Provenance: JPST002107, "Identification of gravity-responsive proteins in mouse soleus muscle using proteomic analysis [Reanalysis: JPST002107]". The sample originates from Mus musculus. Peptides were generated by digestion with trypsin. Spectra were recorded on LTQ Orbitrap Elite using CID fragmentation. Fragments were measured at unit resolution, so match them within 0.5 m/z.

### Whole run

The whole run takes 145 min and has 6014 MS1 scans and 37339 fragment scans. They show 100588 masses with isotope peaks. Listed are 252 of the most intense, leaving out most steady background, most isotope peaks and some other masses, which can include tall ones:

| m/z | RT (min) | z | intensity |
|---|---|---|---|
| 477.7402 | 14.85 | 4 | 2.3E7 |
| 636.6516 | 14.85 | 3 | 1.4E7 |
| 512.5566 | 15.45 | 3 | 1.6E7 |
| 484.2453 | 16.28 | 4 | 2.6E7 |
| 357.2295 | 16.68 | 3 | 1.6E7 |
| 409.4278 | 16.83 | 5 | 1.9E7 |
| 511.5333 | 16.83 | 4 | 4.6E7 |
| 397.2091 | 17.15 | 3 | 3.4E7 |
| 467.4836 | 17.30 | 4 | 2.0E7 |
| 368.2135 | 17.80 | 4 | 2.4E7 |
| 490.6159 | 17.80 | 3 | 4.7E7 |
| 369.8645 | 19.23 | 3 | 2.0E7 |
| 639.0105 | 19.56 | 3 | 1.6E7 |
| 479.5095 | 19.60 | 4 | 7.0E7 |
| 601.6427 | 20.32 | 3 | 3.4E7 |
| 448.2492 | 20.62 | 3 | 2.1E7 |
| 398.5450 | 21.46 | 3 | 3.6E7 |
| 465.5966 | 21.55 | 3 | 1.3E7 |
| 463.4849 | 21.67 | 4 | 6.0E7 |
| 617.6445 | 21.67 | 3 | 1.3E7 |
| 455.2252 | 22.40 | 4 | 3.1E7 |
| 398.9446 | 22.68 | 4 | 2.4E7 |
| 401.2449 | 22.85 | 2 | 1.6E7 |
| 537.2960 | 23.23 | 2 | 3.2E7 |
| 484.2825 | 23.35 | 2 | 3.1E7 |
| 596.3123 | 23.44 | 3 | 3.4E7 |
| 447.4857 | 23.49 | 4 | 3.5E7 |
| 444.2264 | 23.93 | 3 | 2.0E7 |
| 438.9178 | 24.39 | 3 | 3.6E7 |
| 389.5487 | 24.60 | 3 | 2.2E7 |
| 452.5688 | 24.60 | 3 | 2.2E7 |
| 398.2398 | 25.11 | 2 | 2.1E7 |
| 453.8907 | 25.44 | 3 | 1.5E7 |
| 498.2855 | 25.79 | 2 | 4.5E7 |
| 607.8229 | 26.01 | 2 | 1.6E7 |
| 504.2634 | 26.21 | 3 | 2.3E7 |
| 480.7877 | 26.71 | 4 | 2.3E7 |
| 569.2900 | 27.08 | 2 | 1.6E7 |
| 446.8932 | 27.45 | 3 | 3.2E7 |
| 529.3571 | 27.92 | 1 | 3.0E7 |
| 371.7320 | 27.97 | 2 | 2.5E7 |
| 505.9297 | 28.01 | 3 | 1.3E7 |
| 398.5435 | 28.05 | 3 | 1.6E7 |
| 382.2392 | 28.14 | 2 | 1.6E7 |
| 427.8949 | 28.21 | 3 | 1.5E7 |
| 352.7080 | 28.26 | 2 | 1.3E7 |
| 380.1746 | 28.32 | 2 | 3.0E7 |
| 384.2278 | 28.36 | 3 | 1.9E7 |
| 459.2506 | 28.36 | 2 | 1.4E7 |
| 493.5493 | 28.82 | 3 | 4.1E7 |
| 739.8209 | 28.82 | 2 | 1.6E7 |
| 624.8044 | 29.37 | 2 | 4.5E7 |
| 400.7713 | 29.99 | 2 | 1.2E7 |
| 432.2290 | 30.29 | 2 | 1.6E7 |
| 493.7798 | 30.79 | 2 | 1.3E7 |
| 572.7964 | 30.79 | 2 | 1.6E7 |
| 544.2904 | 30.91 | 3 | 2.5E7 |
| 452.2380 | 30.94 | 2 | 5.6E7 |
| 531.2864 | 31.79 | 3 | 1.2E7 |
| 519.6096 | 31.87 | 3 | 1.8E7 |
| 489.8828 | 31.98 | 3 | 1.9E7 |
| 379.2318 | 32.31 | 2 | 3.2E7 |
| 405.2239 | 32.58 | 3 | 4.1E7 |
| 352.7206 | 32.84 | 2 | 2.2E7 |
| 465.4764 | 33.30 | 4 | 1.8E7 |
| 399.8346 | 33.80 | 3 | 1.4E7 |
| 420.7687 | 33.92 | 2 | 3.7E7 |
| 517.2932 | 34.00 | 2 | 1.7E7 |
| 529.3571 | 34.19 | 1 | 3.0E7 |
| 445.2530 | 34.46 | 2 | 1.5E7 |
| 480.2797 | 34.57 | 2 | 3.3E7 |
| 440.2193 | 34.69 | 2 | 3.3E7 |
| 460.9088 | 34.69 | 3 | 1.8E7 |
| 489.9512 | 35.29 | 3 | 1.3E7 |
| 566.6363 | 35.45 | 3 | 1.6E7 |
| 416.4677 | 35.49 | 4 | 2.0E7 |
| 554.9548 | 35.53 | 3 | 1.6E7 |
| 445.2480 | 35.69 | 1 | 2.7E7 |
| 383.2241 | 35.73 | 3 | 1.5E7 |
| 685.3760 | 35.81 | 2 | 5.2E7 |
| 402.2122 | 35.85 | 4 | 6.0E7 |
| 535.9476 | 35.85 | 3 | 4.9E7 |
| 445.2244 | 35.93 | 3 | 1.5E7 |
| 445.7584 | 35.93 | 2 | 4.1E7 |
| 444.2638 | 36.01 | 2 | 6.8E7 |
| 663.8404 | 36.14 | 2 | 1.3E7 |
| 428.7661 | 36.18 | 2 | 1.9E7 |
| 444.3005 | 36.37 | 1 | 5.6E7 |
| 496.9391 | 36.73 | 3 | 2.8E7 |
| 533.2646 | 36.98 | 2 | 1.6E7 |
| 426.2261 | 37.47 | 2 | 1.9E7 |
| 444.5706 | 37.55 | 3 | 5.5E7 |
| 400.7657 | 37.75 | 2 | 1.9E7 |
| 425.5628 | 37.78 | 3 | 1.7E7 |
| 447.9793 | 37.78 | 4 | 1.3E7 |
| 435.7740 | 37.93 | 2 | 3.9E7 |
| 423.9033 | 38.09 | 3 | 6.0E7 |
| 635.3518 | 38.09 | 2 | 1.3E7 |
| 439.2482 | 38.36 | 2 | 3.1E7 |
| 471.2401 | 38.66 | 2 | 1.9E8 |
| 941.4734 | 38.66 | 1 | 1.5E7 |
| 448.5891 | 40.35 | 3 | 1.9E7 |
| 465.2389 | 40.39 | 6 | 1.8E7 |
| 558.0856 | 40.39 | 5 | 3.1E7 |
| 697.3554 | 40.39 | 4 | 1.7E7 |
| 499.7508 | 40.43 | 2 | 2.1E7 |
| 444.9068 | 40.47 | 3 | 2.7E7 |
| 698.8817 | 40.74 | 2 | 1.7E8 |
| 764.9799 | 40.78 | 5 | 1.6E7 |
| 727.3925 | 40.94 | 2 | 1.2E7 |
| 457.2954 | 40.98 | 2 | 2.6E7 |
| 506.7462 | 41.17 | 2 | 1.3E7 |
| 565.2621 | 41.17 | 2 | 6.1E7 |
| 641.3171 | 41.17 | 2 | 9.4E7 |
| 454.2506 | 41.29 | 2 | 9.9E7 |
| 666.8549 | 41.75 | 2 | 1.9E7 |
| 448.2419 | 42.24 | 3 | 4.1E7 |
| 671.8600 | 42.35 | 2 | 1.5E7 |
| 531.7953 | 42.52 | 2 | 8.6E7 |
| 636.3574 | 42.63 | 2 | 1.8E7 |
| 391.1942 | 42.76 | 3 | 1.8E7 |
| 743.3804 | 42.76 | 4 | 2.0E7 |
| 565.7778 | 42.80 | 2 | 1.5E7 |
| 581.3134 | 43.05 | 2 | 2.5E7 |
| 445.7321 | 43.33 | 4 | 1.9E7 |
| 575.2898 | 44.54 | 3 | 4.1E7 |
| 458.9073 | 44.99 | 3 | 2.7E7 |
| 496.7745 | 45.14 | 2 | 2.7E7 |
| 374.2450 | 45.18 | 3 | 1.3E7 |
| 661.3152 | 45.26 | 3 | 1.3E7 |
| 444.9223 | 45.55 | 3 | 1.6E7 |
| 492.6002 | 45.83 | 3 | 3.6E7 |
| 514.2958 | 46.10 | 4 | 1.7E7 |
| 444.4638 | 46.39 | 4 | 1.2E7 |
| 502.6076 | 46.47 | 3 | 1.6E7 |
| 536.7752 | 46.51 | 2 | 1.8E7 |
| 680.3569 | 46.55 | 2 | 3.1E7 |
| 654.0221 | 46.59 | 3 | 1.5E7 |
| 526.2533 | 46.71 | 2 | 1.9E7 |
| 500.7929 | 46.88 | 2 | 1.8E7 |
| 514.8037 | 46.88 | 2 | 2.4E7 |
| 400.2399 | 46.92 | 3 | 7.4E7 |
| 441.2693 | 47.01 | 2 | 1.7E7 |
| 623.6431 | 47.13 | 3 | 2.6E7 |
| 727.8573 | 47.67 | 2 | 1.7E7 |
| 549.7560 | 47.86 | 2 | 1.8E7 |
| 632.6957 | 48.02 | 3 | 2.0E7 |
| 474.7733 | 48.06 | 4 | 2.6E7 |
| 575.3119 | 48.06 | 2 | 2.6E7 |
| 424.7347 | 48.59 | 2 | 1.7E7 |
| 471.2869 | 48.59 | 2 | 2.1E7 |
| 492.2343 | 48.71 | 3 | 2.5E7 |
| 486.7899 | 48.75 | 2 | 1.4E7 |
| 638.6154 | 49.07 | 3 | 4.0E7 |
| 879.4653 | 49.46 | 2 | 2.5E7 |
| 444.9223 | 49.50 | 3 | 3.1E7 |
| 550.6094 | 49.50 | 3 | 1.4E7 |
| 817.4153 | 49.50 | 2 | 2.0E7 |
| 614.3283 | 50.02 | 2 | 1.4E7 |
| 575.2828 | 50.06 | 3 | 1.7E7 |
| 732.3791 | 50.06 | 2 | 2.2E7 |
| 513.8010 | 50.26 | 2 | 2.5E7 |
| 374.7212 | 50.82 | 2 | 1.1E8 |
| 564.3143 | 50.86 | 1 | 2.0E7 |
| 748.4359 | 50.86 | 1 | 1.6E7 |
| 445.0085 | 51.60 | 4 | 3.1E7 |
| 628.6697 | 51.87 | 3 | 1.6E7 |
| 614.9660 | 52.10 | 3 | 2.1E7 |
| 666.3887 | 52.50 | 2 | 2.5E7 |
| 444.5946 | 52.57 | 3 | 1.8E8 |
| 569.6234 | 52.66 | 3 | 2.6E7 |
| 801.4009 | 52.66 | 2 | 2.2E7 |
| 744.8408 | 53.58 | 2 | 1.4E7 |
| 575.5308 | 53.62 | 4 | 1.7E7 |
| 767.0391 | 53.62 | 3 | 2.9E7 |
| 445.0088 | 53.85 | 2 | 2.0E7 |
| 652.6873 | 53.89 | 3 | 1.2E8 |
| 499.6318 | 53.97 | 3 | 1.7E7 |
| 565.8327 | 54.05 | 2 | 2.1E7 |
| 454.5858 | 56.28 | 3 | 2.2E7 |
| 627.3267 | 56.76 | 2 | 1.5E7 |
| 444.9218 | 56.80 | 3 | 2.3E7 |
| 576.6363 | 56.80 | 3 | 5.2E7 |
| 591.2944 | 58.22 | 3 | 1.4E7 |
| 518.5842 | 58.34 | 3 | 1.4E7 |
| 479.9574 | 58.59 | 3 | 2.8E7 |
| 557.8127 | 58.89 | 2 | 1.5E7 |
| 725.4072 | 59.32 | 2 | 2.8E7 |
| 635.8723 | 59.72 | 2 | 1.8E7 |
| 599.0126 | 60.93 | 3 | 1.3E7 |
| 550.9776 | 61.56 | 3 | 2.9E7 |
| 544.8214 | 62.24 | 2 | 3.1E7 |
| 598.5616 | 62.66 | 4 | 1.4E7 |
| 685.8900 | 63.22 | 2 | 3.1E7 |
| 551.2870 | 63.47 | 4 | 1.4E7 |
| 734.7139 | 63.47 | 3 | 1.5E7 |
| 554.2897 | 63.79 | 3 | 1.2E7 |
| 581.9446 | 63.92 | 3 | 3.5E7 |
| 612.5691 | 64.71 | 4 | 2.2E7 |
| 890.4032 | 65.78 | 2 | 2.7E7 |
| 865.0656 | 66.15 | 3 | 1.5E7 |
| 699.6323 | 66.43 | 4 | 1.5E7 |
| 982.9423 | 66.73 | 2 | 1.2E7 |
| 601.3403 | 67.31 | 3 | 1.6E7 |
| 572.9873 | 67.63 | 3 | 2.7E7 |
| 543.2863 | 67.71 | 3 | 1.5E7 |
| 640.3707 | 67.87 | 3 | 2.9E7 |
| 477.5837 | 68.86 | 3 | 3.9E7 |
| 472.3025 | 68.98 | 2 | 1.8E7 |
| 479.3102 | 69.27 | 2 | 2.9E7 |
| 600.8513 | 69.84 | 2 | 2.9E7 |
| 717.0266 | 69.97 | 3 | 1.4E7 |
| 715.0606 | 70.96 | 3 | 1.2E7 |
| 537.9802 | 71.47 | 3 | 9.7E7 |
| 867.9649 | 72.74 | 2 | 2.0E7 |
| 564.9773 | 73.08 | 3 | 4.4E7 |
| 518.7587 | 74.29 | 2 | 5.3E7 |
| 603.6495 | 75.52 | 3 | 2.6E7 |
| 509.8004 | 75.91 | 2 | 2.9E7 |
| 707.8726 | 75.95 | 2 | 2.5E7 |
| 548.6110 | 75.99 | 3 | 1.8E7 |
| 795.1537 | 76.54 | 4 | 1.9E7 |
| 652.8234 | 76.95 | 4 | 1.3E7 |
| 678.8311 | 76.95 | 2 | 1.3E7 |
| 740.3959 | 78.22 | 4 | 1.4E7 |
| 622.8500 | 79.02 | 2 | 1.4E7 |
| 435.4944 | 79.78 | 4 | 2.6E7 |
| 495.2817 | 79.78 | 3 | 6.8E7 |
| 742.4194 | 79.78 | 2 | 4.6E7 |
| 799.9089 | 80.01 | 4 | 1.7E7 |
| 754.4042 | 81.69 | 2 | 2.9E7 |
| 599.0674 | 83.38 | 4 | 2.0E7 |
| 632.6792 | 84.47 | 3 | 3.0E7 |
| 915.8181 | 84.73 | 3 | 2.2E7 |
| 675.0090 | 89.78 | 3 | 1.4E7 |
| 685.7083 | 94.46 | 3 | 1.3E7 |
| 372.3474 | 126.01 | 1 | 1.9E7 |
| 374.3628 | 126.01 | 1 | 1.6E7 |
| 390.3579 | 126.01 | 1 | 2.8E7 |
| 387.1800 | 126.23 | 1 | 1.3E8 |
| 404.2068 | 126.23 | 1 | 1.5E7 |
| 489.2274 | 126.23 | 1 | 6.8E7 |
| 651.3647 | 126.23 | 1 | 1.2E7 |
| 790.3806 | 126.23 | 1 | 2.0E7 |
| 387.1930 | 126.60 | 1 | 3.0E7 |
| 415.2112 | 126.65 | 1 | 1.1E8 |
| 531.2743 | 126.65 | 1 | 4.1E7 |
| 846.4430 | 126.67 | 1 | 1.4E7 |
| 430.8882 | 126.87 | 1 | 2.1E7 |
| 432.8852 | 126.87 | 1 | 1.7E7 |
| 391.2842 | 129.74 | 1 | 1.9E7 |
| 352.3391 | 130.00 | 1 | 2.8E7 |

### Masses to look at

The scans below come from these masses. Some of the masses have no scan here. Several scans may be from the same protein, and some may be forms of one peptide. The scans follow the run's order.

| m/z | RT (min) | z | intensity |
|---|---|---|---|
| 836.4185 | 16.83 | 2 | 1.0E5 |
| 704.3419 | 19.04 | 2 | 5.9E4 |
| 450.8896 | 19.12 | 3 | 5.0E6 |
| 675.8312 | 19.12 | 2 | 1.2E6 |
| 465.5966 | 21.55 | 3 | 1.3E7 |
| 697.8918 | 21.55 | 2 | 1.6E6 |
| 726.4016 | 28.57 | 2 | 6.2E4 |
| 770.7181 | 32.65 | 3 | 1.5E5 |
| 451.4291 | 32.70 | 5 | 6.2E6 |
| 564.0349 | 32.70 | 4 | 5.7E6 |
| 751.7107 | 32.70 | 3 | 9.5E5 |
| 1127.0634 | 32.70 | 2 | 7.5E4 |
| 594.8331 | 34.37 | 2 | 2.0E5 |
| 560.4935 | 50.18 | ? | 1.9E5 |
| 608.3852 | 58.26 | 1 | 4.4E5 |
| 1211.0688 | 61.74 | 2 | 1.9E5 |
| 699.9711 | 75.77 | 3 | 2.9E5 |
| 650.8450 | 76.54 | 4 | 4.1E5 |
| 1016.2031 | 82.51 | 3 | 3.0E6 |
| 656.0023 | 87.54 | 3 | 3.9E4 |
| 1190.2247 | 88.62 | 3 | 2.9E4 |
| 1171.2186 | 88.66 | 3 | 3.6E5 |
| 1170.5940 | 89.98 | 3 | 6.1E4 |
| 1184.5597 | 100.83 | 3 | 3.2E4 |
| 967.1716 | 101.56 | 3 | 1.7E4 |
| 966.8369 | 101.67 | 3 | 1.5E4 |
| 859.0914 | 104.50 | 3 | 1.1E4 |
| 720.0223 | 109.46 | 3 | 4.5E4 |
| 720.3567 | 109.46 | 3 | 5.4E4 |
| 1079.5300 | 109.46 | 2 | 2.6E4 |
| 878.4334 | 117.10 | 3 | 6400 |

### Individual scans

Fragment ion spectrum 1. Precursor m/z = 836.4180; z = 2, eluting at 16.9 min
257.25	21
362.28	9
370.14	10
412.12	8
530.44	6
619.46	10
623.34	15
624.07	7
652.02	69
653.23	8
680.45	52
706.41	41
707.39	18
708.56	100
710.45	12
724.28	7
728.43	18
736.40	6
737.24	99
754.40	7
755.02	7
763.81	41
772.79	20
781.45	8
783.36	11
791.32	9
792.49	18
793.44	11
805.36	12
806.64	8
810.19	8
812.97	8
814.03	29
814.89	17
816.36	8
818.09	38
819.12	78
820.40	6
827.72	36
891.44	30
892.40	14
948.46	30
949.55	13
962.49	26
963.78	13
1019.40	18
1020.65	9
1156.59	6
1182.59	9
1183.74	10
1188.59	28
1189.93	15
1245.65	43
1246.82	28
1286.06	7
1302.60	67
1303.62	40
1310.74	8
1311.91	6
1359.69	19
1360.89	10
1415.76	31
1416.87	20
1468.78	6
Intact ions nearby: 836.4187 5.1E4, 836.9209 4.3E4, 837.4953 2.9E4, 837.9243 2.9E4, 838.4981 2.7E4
Peak assignments:
362.28  y4
619.46  y6 +EQ
706.41  y7 +S
891.44  y9 +GK
962.49  y10 +A
1188.59  y12 +PE
1245.65  y13 +G
623.34  y13++
1302.60  y14 +G
652.02  y14++
1415.76  y15 +I
708.56  y15++
370.14  b3 +(+57.02)-AQI
710.45  b7
781.45  b8 +A
1182.59  b12
1310.74  b13 +Q
816.36  y8-H2O
820.40  b9-H2O
948.46  b10-H2O
754.40  b16-H2O++
257.25  b2 or y3-H2O
827.72  precursor-H2O++
707.39  y7 iso1
892.40  y9 iso1
949.55  b10-H2O iso1
1246.82  y13 iso1
1303.62  y14 iso1
1311.91  b13 iso1
1416.87  y15 iso1
Interpretation: (+57.02)-AQIGGPEAGKSEQSGAK
Reliability: moderate
Other possibilities: AQIGGPEAGK(+57.02)SEQSGAK, very weak
The site of the modification is ambiguous.
From: Heat shock protein beta-1 (Hspb1, P14602)

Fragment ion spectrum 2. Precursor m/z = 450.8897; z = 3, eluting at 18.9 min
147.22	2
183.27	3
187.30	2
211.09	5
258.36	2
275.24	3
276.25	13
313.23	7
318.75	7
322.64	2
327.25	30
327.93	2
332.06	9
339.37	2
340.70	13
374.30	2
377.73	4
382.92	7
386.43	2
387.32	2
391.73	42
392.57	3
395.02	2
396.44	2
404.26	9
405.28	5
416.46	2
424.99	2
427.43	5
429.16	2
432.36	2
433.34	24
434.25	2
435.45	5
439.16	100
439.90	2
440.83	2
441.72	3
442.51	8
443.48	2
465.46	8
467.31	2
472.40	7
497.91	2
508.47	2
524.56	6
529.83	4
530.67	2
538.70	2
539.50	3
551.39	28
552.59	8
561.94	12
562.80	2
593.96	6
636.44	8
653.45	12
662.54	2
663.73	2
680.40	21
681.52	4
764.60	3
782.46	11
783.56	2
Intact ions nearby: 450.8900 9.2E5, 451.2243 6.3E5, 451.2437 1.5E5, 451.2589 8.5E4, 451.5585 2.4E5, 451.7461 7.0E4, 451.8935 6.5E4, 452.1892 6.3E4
Peak assignments:
275.24  y2 +QK
404.26  y3 +E
551.39  y4 +F
276.25  y4++
680.40  y5 +E
340.70  y5++
561.94  y9++
211.09  b2-H2O
467.31  b4-H2O
653.45  b6-H2O
327.25  b6-H2O++
782.46  b7-H2O
391.73  b7-H2O++
465.46  b8-H2O++
332.06  y5-H2O++ or y5-NH3++
681.52  y5 iso1
783.56  b7-H2O iso1
Interpretation: EVKQGEEFEQK
Reliability: very strong
Other possibilities: n/a
From: Adenylate kinase isoenzyme 1 (Ak1, Q9R0Y5)

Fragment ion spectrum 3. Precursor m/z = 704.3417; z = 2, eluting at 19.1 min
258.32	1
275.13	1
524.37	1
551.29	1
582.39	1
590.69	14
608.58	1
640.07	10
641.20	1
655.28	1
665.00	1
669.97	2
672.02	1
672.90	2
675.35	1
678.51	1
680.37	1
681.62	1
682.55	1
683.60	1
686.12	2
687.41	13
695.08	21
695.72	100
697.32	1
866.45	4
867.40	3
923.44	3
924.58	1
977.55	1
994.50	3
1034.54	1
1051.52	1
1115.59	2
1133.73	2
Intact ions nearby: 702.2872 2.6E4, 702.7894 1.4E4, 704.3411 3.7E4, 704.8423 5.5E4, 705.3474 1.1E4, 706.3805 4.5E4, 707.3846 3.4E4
Peak assignments:
551.29  y4
866.45  y7 +GEE
994.50  y8 +Q
590.69  y9++ +K(+57.02)
640.07  y10++ +V
695.72  precursor-H2O++
867.40  y7 iso1
Interpretation: EVK(+57.02)QGEEFEQK
Reliability: weak
Other possibilities: EVKQGE(+57.02)EFEQK, very weak
The site of the modification is ambiguous.
From: Adenylate kinase isoenzyme 1 (Ak1, Q9R0Y5), if the peptide is right

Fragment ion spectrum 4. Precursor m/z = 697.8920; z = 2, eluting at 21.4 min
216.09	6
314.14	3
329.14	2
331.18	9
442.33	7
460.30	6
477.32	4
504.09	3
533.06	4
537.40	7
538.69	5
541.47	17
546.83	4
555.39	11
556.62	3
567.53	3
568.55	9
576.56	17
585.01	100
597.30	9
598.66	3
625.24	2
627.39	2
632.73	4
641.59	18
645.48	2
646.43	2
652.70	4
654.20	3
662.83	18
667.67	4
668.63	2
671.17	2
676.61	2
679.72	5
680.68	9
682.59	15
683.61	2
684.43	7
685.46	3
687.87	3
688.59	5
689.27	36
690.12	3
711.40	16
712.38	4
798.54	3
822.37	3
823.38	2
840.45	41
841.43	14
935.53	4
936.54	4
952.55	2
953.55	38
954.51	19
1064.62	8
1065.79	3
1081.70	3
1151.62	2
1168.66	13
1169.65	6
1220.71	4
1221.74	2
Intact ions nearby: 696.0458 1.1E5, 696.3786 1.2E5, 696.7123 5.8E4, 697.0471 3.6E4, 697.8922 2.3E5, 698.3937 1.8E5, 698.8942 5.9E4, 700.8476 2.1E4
Peak assignments:
331.18  y3 +GVR
460.30  y4 +E
597.30  y5 +H
711.40  y6 +N
840.45  y7 +E
953.55  y8 +I
477.32  y8++
1081.70  y9 +K
541.47  y9++
1168.66  y10 +S
585.01  y10++
641.59  y11++ +I
555.39  b5
684.43  b6 +E
798.54  b7 +N
1064.62  b9 +HE
1220.71  b11 +GV
822.37  y7-H2O
1151.62  y10-NH3
537.40  b5-H2O
689.27  precursor-H2O++
685.46  b6 iso1
712.38  y6 iso1
841.43  y7 iso1
954.51  y8 iso1
1065.79  b9 iso1
1169.65  y10 iso1
1221.74  b11 iso1
Interpretation: IISKIENHEGVR
Reliability: very strong
Other possibilities: n/a
From: Pyruvate kinase PKM (Pkm, P52480)

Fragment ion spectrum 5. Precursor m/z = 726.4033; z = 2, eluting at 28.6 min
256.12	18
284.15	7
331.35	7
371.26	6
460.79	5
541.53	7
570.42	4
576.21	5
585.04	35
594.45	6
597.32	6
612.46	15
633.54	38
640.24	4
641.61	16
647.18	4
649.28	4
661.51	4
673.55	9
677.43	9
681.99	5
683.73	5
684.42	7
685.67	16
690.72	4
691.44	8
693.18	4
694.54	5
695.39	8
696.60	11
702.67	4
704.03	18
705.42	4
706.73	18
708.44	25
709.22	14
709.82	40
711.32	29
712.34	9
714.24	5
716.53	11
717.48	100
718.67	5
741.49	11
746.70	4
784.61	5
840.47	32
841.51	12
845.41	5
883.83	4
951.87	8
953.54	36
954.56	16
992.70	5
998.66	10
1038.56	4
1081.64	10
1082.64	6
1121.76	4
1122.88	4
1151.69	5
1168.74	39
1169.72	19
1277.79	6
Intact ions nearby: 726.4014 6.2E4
Compared with scan 4, the neutral mass is about 57.02 Da heavier. The peaks in common include scan 4's y6, y7, y8, y9, y9++, y10, y10++ and y11++. Shifted by that mass: scan 4's b5 to 612.46, b6 to 741.49, b9 to 1121.76, b11 to 1277.79.
Peak assignments:
331.35  y3 +GVR
597.32  y5 +HE
711.32  y6 +N
840.47  y7 +E
953.54  y8 +I
1081.64  y9 +K
541.53  y9++
1168.74  y10 +S
585.04  y10++
641.61  y11++ +I
284.15  b2 +(+57.02)-II
371.26  b3 +S
612.46  b5 +KI
741.49  b6 +E
992.70  b8 +NH
1121.76  b9 +E
1277.79  b11 +GV
1151.69  y10-NH3
594.45  b5-H2O
256.12  a2 or y2-H2O
717.48  precursor-H2O++
712.34  y6 iso1
841.51  y7 iso1
954.56  y8 iso1
1082.64  y9 iso1
1169.72  y10 iso1
Interpretation: (+57.02)-IISKIENHEGVR
Reliability: moderate
Other possibilities: n/a
From: Pyruvate kinase PKM (Pkm, P52480), if the peptide is right

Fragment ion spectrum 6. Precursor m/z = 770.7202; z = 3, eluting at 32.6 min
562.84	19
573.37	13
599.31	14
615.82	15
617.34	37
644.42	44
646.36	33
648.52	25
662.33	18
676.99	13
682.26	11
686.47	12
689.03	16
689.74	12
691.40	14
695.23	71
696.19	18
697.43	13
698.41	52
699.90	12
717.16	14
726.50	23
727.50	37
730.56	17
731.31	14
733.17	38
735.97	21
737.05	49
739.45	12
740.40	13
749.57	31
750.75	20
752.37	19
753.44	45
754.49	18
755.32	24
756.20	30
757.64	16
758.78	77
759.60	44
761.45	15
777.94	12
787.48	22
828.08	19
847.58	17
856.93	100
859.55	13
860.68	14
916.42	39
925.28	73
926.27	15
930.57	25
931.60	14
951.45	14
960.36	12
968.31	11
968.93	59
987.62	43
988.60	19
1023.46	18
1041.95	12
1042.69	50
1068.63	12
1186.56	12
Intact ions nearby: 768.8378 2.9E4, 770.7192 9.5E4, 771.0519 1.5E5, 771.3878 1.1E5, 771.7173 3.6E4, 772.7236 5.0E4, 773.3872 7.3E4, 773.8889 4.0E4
Peak assignments: no ion series assigned
Interpretation: unidentified

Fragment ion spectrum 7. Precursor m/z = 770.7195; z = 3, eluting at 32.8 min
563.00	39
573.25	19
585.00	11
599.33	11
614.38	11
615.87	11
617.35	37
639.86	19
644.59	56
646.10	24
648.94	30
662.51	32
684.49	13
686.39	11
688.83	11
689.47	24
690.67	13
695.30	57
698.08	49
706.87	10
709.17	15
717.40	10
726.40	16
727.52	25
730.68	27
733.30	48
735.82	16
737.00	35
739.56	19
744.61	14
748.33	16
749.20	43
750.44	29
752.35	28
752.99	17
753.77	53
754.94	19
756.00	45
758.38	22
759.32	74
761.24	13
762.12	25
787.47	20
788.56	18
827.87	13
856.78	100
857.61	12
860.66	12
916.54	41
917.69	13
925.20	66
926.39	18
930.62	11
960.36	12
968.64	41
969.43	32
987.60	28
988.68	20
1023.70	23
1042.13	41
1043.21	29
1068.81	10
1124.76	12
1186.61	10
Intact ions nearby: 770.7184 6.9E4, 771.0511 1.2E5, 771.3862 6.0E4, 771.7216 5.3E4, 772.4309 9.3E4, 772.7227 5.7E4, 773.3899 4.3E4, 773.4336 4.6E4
Peak assignments: no ion series assigned
Interpretation: unassigned

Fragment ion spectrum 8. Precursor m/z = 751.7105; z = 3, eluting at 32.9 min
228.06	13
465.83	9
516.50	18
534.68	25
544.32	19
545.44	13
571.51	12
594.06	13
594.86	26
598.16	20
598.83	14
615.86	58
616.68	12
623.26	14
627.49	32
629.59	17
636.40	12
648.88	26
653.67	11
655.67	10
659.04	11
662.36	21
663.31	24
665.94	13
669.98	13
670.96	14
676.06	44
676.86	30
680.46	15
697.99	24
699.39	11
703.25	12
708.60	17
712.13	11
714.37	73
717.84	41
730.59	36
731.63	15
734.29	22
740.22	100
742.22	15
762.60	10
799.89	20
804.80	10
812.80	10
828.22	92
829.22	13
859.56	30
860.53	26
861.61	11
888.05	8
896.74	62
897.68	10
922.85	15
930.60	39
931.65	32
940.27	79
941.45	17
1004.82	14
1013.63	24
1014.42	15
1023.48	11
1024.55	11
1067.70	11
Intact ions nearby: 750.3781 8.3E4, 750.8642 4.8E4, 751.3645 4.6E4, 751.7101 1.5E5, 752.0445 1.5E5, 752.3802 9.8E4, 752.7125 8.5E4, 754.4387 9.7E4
Peak assignments:
516.50  y4
629.59  y5 +I
730.59  y6 +T
859.56  y7 +E
930.60  y8 +A
1067.70  y9 +H
534.68  y9++
615.86  y10++ +Y
680.46  y11++ +E
828.22  y14++ +GTH
896.74  y15++ +H
940.27  y16++ +S
1013.63  y17++ +F
676.06  y17+++
714.37  y18+++ +N
228.06  b2 +LN
1023.48  b9
594.06  b10++ +Y
662.36  b11++ +H
697.99  b12++ +A
762.60  b13++ +E
812.80  b14++ +T
465.83  y8++ or b12+++
731.63  y6 iso1
Interpretation: LNFSHGTHEYHAETIKNVR
Reliability: very strong
Other possibilities: n/a
From: Pyruvate kinase PKM (Pkm, P52480)

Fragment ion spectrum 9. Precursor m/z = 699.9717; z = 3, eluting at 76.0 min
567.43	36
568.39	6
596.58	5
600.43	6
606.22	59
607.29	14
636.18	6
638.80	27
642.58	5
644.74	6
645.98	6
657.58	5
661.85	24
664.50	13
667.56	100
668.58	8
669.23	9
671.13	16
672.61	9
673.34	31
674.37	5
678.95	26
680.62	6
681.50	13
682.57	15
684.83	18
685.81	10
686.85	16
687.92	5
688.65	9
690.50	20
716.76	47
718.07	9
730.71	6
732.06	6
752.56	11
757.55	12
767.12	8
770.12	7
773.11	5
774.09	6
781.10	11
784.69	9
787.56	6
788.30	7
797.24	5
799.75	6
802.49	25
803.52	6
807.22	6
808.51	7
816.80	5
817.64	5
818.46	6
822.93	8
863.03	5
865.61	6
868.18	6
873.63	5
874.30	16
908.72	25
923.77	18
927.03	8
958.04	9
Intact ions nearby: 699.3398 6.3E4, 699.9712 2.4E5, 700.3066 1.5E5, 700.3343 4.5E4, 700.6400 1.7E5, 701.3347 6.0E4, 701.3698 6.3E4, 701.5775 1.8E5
Peak assignments: no ion series assigned
Interpretation: unassigned

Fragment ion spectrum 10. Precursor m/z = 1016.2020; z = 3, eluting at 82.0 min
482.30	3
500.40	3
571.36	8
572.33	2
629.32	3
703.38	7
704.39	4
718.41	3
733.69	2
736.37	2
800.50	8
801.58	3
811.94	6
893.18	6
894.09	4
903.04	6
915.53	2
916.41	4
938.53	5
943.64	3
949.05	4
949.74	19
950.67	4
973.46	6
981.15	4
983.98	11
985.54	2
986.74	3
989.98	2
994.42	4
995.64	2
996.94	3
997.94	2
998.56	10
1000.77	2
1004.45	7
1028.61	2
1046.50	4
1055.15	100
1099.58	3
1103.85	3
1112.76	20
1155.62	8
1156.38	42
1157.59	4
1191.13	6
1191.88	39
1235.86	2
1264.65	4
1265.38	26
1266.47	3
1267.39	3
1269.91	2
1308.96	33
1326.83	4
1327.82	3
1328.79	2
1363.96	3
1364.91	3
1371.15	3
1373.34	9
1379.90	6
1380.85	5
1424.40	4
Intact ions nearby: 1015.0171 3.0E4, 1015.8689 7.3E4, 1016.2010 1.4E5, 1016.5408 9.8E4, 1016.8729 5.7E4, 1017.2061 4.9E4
Peak assignments:
571.36  y5
800.50  y7 +TK
915.53  y8 +D
1028.61  y9 +L
1099.58  y10 +A
733.69  y14++
1055.15  y19++
1112.76  y20++ +D
1156.38  y21++ +S
1191.88  y22++ +A
1265.38  y23++ +F
1308.96  y24++ +S
1373.34  y25++ +E
949.74  y26+++ +T
736.37  b7
938.53  b9 +SD
1267.39  b24++
998.56  y18-NH3++
718.41  b7-H2O
572.33  y5 iso1
801.58  y7 iso1
Interpretation: EATESFASDPILYR(+0.98)PVAVALDTKGPEIR
Reliability: very weak
Other possibilities: n/a
From: Pyruvate kinase PKM (Pkm, P52480), if the peptide is right

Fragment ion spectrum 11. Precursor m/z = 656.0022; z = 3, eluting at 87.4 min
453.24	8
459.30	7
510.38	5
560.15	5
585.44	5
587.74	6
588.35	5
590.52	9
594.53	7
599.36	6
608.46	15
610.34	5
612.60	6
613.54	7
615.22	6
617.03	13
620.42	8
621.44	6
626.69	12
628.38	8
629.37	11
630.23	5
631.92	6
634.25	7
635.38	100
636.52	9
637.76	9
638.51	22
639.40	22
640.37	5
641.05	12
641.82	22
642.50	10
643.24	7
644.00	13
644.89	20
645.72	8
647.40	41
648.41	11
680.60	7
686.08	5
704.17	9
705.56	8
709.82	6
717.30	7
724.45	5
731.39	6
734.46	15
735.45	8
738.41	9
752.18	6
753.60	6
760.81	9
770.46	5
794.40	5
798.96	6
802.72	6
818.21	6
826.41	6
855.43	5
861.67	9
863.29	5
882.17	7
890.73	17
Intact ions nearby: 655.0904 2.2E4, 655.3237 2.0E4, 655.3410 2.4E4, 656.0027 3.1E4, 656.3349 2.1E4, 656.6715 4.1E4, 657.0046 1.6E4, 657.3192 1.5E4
Peak assignments:
459.30  y4
590.52  y5 +M
647.40  y6 +G
734.46  y7 +S
453.24  y8++ +K(+43.01)
704.17  y12++
760.81  y13++ +L
890.73  y15++ +EM
617.03  b10++
629.37  y6-H2O
630.23  y6-H2O iso1
648.41  y6 iso1
735.45  y7 iso1
Interpretation: SVEMLKEMIK(+43.01)SGMNVAR
Reliability: moderate
Other possibilities: SVEMLK(+43.01)EMIKSGMNVAR, very weak
The site of the modification is ambiguous.
From: Pyruvate kinase PKM (Pkm, P52480)

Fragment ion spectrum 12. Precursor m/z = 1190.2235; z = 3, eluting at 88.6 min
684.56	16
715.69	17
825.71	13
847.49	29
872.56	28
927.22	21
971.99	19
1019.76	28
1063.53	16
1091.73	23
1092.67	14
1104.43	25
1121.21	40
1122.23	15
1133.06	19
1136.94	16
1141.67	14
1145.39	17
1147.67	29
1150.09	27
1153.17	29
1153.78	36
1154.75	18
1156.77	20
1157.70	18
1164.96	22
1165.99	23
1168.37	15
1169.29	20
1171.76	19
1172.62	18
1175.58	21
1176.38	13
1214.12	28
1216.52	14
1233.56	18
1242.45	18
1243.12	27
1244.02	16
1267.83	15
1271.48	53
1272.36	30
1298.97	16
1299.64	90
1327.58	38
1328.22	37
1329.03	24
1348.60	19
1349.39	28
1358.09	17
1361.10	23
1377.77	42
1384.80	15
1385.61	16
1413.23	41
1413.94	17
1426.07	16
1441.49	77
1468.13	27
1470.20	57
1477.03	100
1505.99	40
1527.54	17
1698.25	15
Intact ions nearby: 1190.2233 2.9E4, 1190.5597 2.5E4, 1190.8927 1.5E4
Peak assignments: no ion series assigned
Interpretation: unknown

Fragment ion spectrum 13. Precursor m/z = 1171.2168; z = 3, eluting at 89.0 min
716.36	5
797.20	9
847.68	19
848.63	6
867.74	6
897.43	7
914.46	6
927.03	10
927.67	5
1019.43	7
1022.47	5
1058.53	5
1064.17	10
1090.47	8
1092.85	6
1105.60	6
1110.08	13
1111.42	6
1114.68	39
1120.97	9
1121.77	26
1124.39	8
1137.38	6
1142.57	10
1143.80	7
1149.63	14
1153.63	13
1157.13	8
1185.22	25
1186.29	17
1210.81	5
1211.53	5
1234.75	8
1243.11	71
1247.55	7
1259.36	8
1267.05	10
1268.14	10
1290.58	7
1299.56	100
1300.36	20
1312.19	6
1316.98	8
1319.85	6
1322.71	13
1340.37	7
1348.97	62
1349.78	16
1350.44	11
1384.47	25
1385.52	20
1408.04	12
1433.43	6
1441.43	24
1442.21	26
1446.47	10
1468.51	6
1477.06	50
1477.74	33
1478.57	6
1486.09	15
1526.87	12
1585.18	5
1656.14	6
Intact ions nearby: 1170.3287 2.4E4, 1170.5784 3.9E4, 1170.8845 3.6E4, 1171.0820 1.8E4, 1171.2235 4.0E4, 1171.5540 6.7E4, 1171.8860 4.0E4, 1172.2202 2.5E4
Peak assignments: no ion series assigned
Interpretation: none found

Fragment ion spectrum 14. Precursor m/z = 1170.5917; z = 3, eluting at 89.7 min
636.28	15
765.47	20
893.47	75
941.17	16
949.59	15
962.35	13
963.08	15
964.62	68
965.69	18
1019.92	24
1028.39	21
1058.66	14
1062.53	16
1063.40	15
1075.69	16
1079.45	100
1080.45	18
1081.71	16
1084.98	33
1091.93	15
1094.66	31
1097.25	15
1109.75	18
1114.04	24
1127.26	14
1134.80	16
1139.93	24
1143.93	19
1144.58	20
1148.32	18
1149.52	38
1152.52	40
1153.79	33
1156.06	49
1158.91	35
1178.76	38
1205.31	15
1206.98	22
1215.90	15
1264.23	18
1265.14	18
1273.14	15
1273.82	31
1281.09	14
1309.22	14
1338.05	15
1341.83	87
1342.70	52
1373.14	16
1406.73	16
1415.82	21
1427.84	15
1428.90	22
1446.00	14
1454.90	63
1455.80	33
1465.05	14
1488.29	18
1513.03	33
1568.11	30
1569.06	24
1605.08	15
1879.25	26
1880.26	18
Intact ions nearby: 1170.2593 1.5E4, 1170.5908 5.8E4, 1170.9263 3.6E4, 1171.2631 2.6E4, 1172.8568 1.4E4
Peak assignments:
636.28  y5
765.47  y6 +E
893.47  y8 +GA
964.62  y9 +A
1079.45  y10 +D
1178.76  y11 +V
1341.83  y12 +Y
1454.90  y13 +L
1568.11  y14 +L
1879.25  y17 +PTL
1153.79  y21++
1446.00  b12
1084.98  b19++
1273.82  b22++ +YVD
1309.22  b23++ +A
1338.05  b24++ +G
1488.29  b27++ +AET
1058.66  b9-H2O
1427.84  b12-H2O
1019.92  b18-H2O++
1428.90  b12-NH3 or b26-H2O++
965.69  y9 iso1
1080.45  y10 iso1
1342.70  y12 iso1
1455.80  y13 iso1
1569.06  y14 iso1
1880.26  y17 iso1
Interpretation: EVKQGEEFEQKIGQ(+0.98)PTLLLYVDAGAETMTQR
Reliability: very weak
Other possibilities: EVKQGEEFEQ(+0.98)KIGQPTLLLYVDAGAETMTQR, very weak; EVKQ(+0.98)GEEFEQKIGQPTLLLYVDAGAETMTQR, very weak
The site of the modification is ambiguous.
From: Adenylate kinase isoenzyme 1 (Ak1, Q9R0Y5)

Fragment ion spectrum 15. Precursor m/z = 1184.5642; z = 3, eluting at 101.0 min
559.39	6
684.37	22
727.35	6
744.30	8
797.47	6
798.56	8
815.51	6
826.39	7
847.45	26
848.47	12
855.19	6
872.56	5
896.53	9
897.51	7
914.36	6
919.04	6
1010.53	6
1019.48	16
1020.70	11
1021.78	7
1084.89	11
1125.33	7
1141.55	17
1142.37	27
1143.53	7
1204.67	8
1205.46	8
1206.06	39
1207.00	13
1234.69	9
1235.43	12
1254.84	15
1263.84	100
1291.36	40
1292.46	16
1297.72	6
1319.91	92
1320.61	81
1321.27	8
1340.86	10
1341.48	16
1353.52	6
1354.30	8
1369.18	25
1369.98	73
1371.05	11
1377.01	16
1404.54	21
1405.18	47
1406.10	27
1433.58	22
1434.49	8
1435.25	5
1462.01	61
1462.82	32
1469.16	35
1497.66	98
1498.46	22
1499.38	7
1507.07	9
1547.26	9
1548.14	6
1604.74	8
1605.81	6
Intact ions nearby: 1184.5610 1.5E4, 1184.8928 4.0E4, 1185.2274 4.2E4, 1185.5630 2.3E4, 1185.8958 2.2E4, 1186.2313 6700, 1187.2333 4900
Peak assignments: no ion series assigned
Interpretation: not identified

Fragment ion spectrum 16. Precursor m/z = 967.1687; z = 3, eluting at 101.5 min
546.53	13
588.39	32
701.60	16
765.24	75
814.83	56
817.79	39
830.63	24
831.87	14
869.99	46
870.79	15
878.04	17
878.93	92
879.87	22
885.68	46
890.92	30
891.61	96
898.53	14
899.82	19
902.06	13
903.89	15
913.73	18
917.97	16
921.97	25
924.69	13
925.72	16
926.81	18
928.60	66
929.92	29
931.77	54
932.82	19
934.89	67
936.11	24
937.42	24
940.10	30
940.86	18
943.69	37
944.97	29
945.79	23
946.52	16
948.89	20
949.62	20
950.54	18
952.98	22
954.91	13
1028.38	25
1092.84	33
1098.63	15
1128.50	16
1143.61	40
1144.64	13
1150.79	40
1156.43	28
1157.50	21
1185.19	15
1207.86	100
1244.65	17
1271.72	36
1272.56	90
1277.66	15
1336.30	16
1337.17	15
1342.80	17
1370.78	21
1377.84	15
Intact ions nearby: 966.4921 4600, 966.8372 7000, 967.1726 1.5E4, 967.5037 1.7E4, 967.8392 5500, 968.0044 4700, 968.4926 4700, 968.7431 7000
Peak assignments:
588.39  y6
830.63  y8 +EL
943.69  y9 +L
928.60  y17++
1150.79  y21++
1207.86  y22++ +N
1336.30  y24++ +QE
891.61  y24+++
1271.72  b11
1370.78  b12 +V
1185.19  b21++
925.72  y9-H2O
701.60  y7 or y13++
814.83  b14++ or y15++
878.93  b15++ or y16++
1143.61  y11 or b10
1272.56  y23++ or y12
Interpretation: DIQENDEEAVQVKEQ(+0.98)SILELGSLLAK
Reliability: weak
Other possibilities: DIQENDEEAVQ(+0.98)VKEQSILELGSLLAK, very weak
The site of the modification is ambiguous.
From: 26S proteasome non-ATPase regulatory subunit 11 (Psmd11, Q8BG32), if the peptide is right

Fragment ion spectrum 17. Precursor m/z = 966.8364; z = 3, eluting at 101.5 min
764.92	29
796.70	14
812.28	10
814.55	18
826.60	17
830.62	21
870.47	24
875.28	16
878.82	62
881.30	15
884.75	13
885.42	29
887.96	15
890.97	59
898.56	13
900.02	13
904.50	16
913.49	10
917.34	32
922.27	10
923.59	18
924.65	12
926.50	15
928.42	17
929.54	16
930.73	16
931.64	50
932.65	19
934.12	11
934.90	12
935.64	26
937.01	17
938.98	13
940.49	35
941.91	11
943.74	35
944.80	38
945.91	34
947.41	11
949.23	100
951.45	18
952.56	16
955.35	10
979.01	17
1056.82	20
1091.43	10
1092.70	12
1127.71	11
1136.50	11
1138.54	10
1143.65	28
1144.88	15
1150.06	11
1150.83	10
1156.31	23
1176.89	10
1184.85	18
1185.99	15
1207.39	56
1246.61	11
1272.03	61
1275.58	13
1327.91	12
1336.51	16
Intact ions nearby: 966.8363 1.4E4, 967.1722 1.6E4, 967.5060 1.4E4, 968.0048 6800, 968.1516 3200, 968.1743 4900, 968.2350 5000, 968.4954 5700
Peak assignments:
830.62  y8
943.74  y9 +L
1056.82  y10 +I
928.42  y17++
1092.70  y20++ +EEA
1207.39  y22++ +ND
890.97  y24+++ +QE
1143.65  b10
922.27  b16++
1156.31  b20++
1184.85  b21++ +G
814.55  b14++ or y15++
878.82  y16++ or b15++
1272.03  y23++ or y12
Interpretation: DIQENDEEAVQVKEQSILELGSLLAK
Reliability: very strong
Other possibilities: n/a
From: 26S proteasome non-ATPase regulatory subunit 11 (Psmd11, Q8BG32)

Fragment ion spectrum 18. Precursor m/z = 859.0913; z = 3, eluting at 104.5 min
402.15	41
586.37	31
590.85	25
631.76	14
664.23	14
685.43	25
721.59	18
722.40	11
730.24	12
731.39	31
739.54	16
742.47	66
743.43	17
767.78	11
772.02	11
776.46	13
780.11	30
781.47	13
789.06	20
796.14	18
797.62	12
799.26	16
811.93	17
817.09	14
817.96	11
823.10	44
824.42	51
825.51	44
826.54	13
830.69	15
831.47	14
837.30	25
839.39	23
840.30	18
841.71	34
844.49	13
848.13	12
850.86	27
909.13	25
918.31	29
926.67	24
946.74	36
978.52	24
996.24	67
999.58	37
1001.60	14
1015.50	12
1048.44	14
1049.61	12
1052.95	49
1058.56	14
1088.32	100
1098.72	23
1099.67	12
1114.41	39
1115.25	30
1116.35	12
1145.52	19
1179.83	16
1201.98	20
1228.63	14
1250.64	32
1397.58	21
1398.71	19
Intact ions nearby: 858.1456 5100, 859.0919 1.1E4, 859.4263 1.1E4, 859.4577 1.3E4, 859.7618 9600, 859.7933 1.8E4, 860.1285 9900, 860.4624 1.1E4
Peak assignments:
839.39  y7
999.58  y8 +C(+57.02)
1098.72  y9 +V
731.39  y12++ +FSE
799.26  b8
1015.50  b10 +DT
1114.41  b11 +V
631.76  b12++ +F
739.54  b14++ +SE
789.06  b15++ +V
1099.67  y9 iso1
Interpretation: KVNAEGTVDTVFSEVC(+57.02)TYLDSLK
Reliability: strong
Other possibilities: n/a
From: Adenylate kinase isoenzyme 1 (Ak1, Q9R0Y5)

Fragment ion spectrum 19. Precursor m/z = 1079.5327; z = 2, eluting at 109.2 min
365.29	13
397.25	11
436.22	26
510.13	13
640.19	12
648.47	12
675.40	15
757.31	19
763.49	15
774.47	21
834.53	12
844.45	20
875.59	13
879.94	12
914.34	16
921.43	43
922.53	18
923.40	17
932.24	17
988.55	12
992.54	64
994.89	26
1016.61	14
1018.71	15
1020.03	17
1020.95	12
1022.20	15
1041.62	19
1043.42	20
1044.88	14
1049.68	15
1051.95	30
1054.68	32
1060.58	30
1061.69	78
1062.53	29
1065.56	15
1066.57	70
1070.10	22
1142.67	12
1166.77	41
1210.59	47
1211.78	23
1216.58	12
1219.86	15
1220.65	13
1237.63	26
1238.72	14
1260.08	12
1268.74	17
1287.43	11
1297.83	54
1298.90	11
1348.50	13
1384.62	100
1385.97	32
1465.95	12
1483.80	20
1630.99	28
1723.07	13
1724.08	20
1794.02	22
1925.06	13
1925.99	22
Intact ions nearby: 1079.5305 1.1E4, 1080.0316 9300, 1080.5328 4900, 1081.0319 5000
Peak assignments:
365.29  y3 +MSK
436.22  y4 +A
648.47  y6 +VL
763.49  y7 +D
834.53  y8 +A
921.43  y9 +S
992.54  y10 +A
1210.59  y12 +MS
1297.83  y13 +S
1384.62  y14 +S
1483.80  y15 +V
1630.99  y16 +F
879.94  y17++ +Q
675.40  b6
774.47  b7 +V
1166.77  b11
1237.63  b12 +A
1723.07  b17
1794.02  b18 +A
1925.06  b19 +M
510.13  b5-H2O
757.31  b7-NH3
844.45  b8-NH3
922.53  y9 iso1
1211.78  y12 iso1
1238.72  b12 iso1
1298.90  y13 iso1
Interpretation: NVVSQFVSSMSASADVLAMSK
Reliability: very strong
Other possibilities: n/a
From: Cytochrome b-c1 complex subunit Rieske, mitochondrial (Uqcrfs1, Q9CR68)

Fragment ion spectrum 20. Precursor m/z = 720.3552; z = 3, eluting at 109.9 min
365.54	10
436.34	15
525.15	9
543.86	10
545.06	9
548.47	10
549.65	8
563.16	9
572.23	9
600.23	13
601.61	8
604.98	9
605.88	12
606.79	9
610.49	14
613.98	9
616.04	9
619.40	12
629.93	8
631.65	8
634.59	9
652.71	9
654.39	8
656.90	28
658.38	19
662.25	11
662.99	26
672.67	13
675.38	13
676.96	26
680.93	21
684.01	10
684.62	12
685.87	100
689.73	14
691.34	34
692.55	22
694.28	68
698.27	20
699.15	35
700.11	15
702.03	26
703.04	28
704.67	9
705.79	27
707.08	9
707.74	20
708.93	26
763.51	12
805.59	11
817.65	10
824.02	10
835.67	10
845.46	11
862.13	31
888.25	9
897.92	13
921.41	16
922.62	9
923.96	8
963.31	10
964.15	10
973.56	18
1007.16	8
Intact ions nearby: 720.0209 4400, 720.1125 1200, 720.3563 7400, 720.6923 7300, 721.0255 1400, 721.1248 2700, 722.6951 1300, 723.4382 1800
Peak assignments:
436.34  y4
763.51  y7 +DVL
921.41  y9 +SA
605.88  y12++ +MSA
675.38  b6
619.40  b12++
662.99  b13++ +S
805.59  b16++ +ADV
862.13  b17++ +L
Interpretation: NVVSQFVSSMSASADVLAMSK as its M+1 isotope
Reliability: strong
Other possibilities: n/a
From: Cytochrome b-c1 complex subunit Rieske, mitochondrial (Uqcrfs1, Q9CR68)

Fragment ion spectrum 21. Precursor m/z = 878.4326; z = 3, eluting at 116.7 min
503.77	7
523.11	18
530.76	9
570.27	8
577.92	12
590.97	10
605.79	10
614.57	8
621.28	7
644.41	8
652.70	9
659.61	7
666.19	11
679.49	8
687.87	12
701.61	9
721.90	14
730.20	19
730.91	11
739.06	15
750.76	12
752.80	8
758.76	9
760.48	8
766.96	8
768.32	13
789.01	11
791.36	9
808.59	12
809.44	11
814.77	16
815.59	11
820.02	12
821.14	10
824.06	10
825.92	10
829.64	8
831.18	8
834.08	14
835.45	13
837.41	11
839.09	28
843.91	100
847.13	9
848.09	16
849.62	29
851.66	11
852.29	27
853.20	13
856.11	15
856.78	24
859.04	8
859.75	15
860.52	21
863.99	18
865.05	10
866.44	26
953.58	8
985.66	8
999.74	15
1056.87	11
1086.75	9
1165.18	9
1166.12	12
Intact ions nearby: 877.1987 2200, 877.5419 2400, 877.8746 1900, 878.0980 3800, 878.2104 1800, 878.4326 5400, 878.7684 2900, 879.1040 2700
Peak assignments: no ion series assigned
Interpretation: no confident match

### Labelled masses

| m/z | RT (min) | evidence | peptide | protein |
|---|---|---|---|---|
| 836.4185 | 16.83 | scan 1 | (+57.02)-AQIGGPEAGKSEQSGAK (site uncertain) | Hspb1 |
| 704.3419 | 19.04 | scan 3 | EVK(+57.02)QGEEFEQK (only a guess) | Ak1, if the peptide is right |
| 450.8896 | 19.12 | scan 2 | EVKQGEEFEQK | Ak1 |
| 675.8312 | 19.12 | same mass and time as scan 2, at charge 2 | EVKQGEEFEQK | Ak1 |
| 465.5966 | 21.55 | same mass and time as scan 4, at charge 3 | IISKIENHEGVR | Pkm |
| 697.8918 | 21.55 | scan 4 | IISKIENHEGVR | Pkm |
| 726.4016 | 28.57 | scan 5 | (+57.02)-IISKIENHEGVR (uncertain) | Pkm, if the peptide is right |
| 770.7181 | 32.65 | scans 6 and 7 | unassigned | - |
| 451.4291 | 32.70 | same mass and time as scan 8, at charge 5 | LNFSHGTHEYHAETIKNVR | Pkm |
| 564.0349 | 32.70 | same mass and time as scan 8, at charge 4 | LNFSHGTHEYHAETIKNVR | Pkm |
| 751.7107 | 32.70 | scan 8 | LNFSHGTHEYHAETIKNVR | Pkm |
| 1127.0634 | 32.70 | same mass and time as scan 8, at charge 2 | LNFSHGTHEYHAETIKNVR | Pkm |
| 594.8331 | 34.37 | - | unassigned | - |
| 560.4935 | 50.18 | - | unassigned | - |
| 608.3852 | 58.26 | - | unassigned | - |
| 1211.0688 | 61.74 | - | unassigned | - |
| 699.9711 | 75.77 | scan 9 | unassigned | - |
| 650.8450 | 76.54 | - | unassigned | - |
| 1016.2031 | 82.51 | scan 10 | EATESFASDPILYR(+0.98)PVAVALDTKGPEIR (only a guess) | Pkm, if the peptide is right |
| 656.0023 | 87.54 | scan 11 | SVEMLKEMIK(+43.01)SGMNVAR (site uncertain) | Pkm |
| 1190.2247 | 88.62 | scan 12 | unassigned | - |
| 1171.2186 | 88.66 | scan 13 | unassigned | - |
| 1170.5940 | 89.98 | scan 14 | EVKQGEEFEQKIGQ(+0.98)PTLLLYVDAGAETMTQR (site uncertain) | Ak1 |
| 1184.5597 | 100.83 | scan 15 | unassigned | - |
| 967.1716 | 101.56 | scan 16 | DIQENDEEAVQVKEQ(+0.98)SILELGSLLAK (uncertain) | Psmd11, if the peptide is right |
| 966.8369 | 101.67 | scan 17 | DIQENDEEAVQVKEQSILELGSLLAK | Psmd11 |
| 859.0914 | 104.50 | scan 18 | KVNAEGTVDTVFSEVC(+57.02)TYLDSLK | Ak1 |
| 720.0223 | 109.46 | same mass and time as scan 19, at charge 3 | NVVSQFVSSMSASADVLAMSK | Uqcrfs1 |
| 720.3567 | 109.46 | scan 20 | NVVSQFVSSMSASADVLAMSK as its M+1 isotope | Uqcrfs1 |
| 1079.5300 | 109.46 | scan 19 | NVVSQFVSSMSASADVLAMSK | Uqcrfs1 |
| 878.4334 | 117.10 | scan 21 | unassigned | - |

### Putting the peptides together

- Scans 2, 14 and 18: 3 peptides of Adenylate kinase isoenzyme 1 (Ak1, Q9R0Y5). These scans cover residues 98-128 and 172-194 of its 194 residues. Scan 3 may belong here too.
- Scans 4, 8 and 11: 3 peptides of Pyruvate kinase PKM (Pkm, P52480). These scans cover residues 57-92 and 267-278 of its 531 residues. Scans 5 and 10 may belong here too.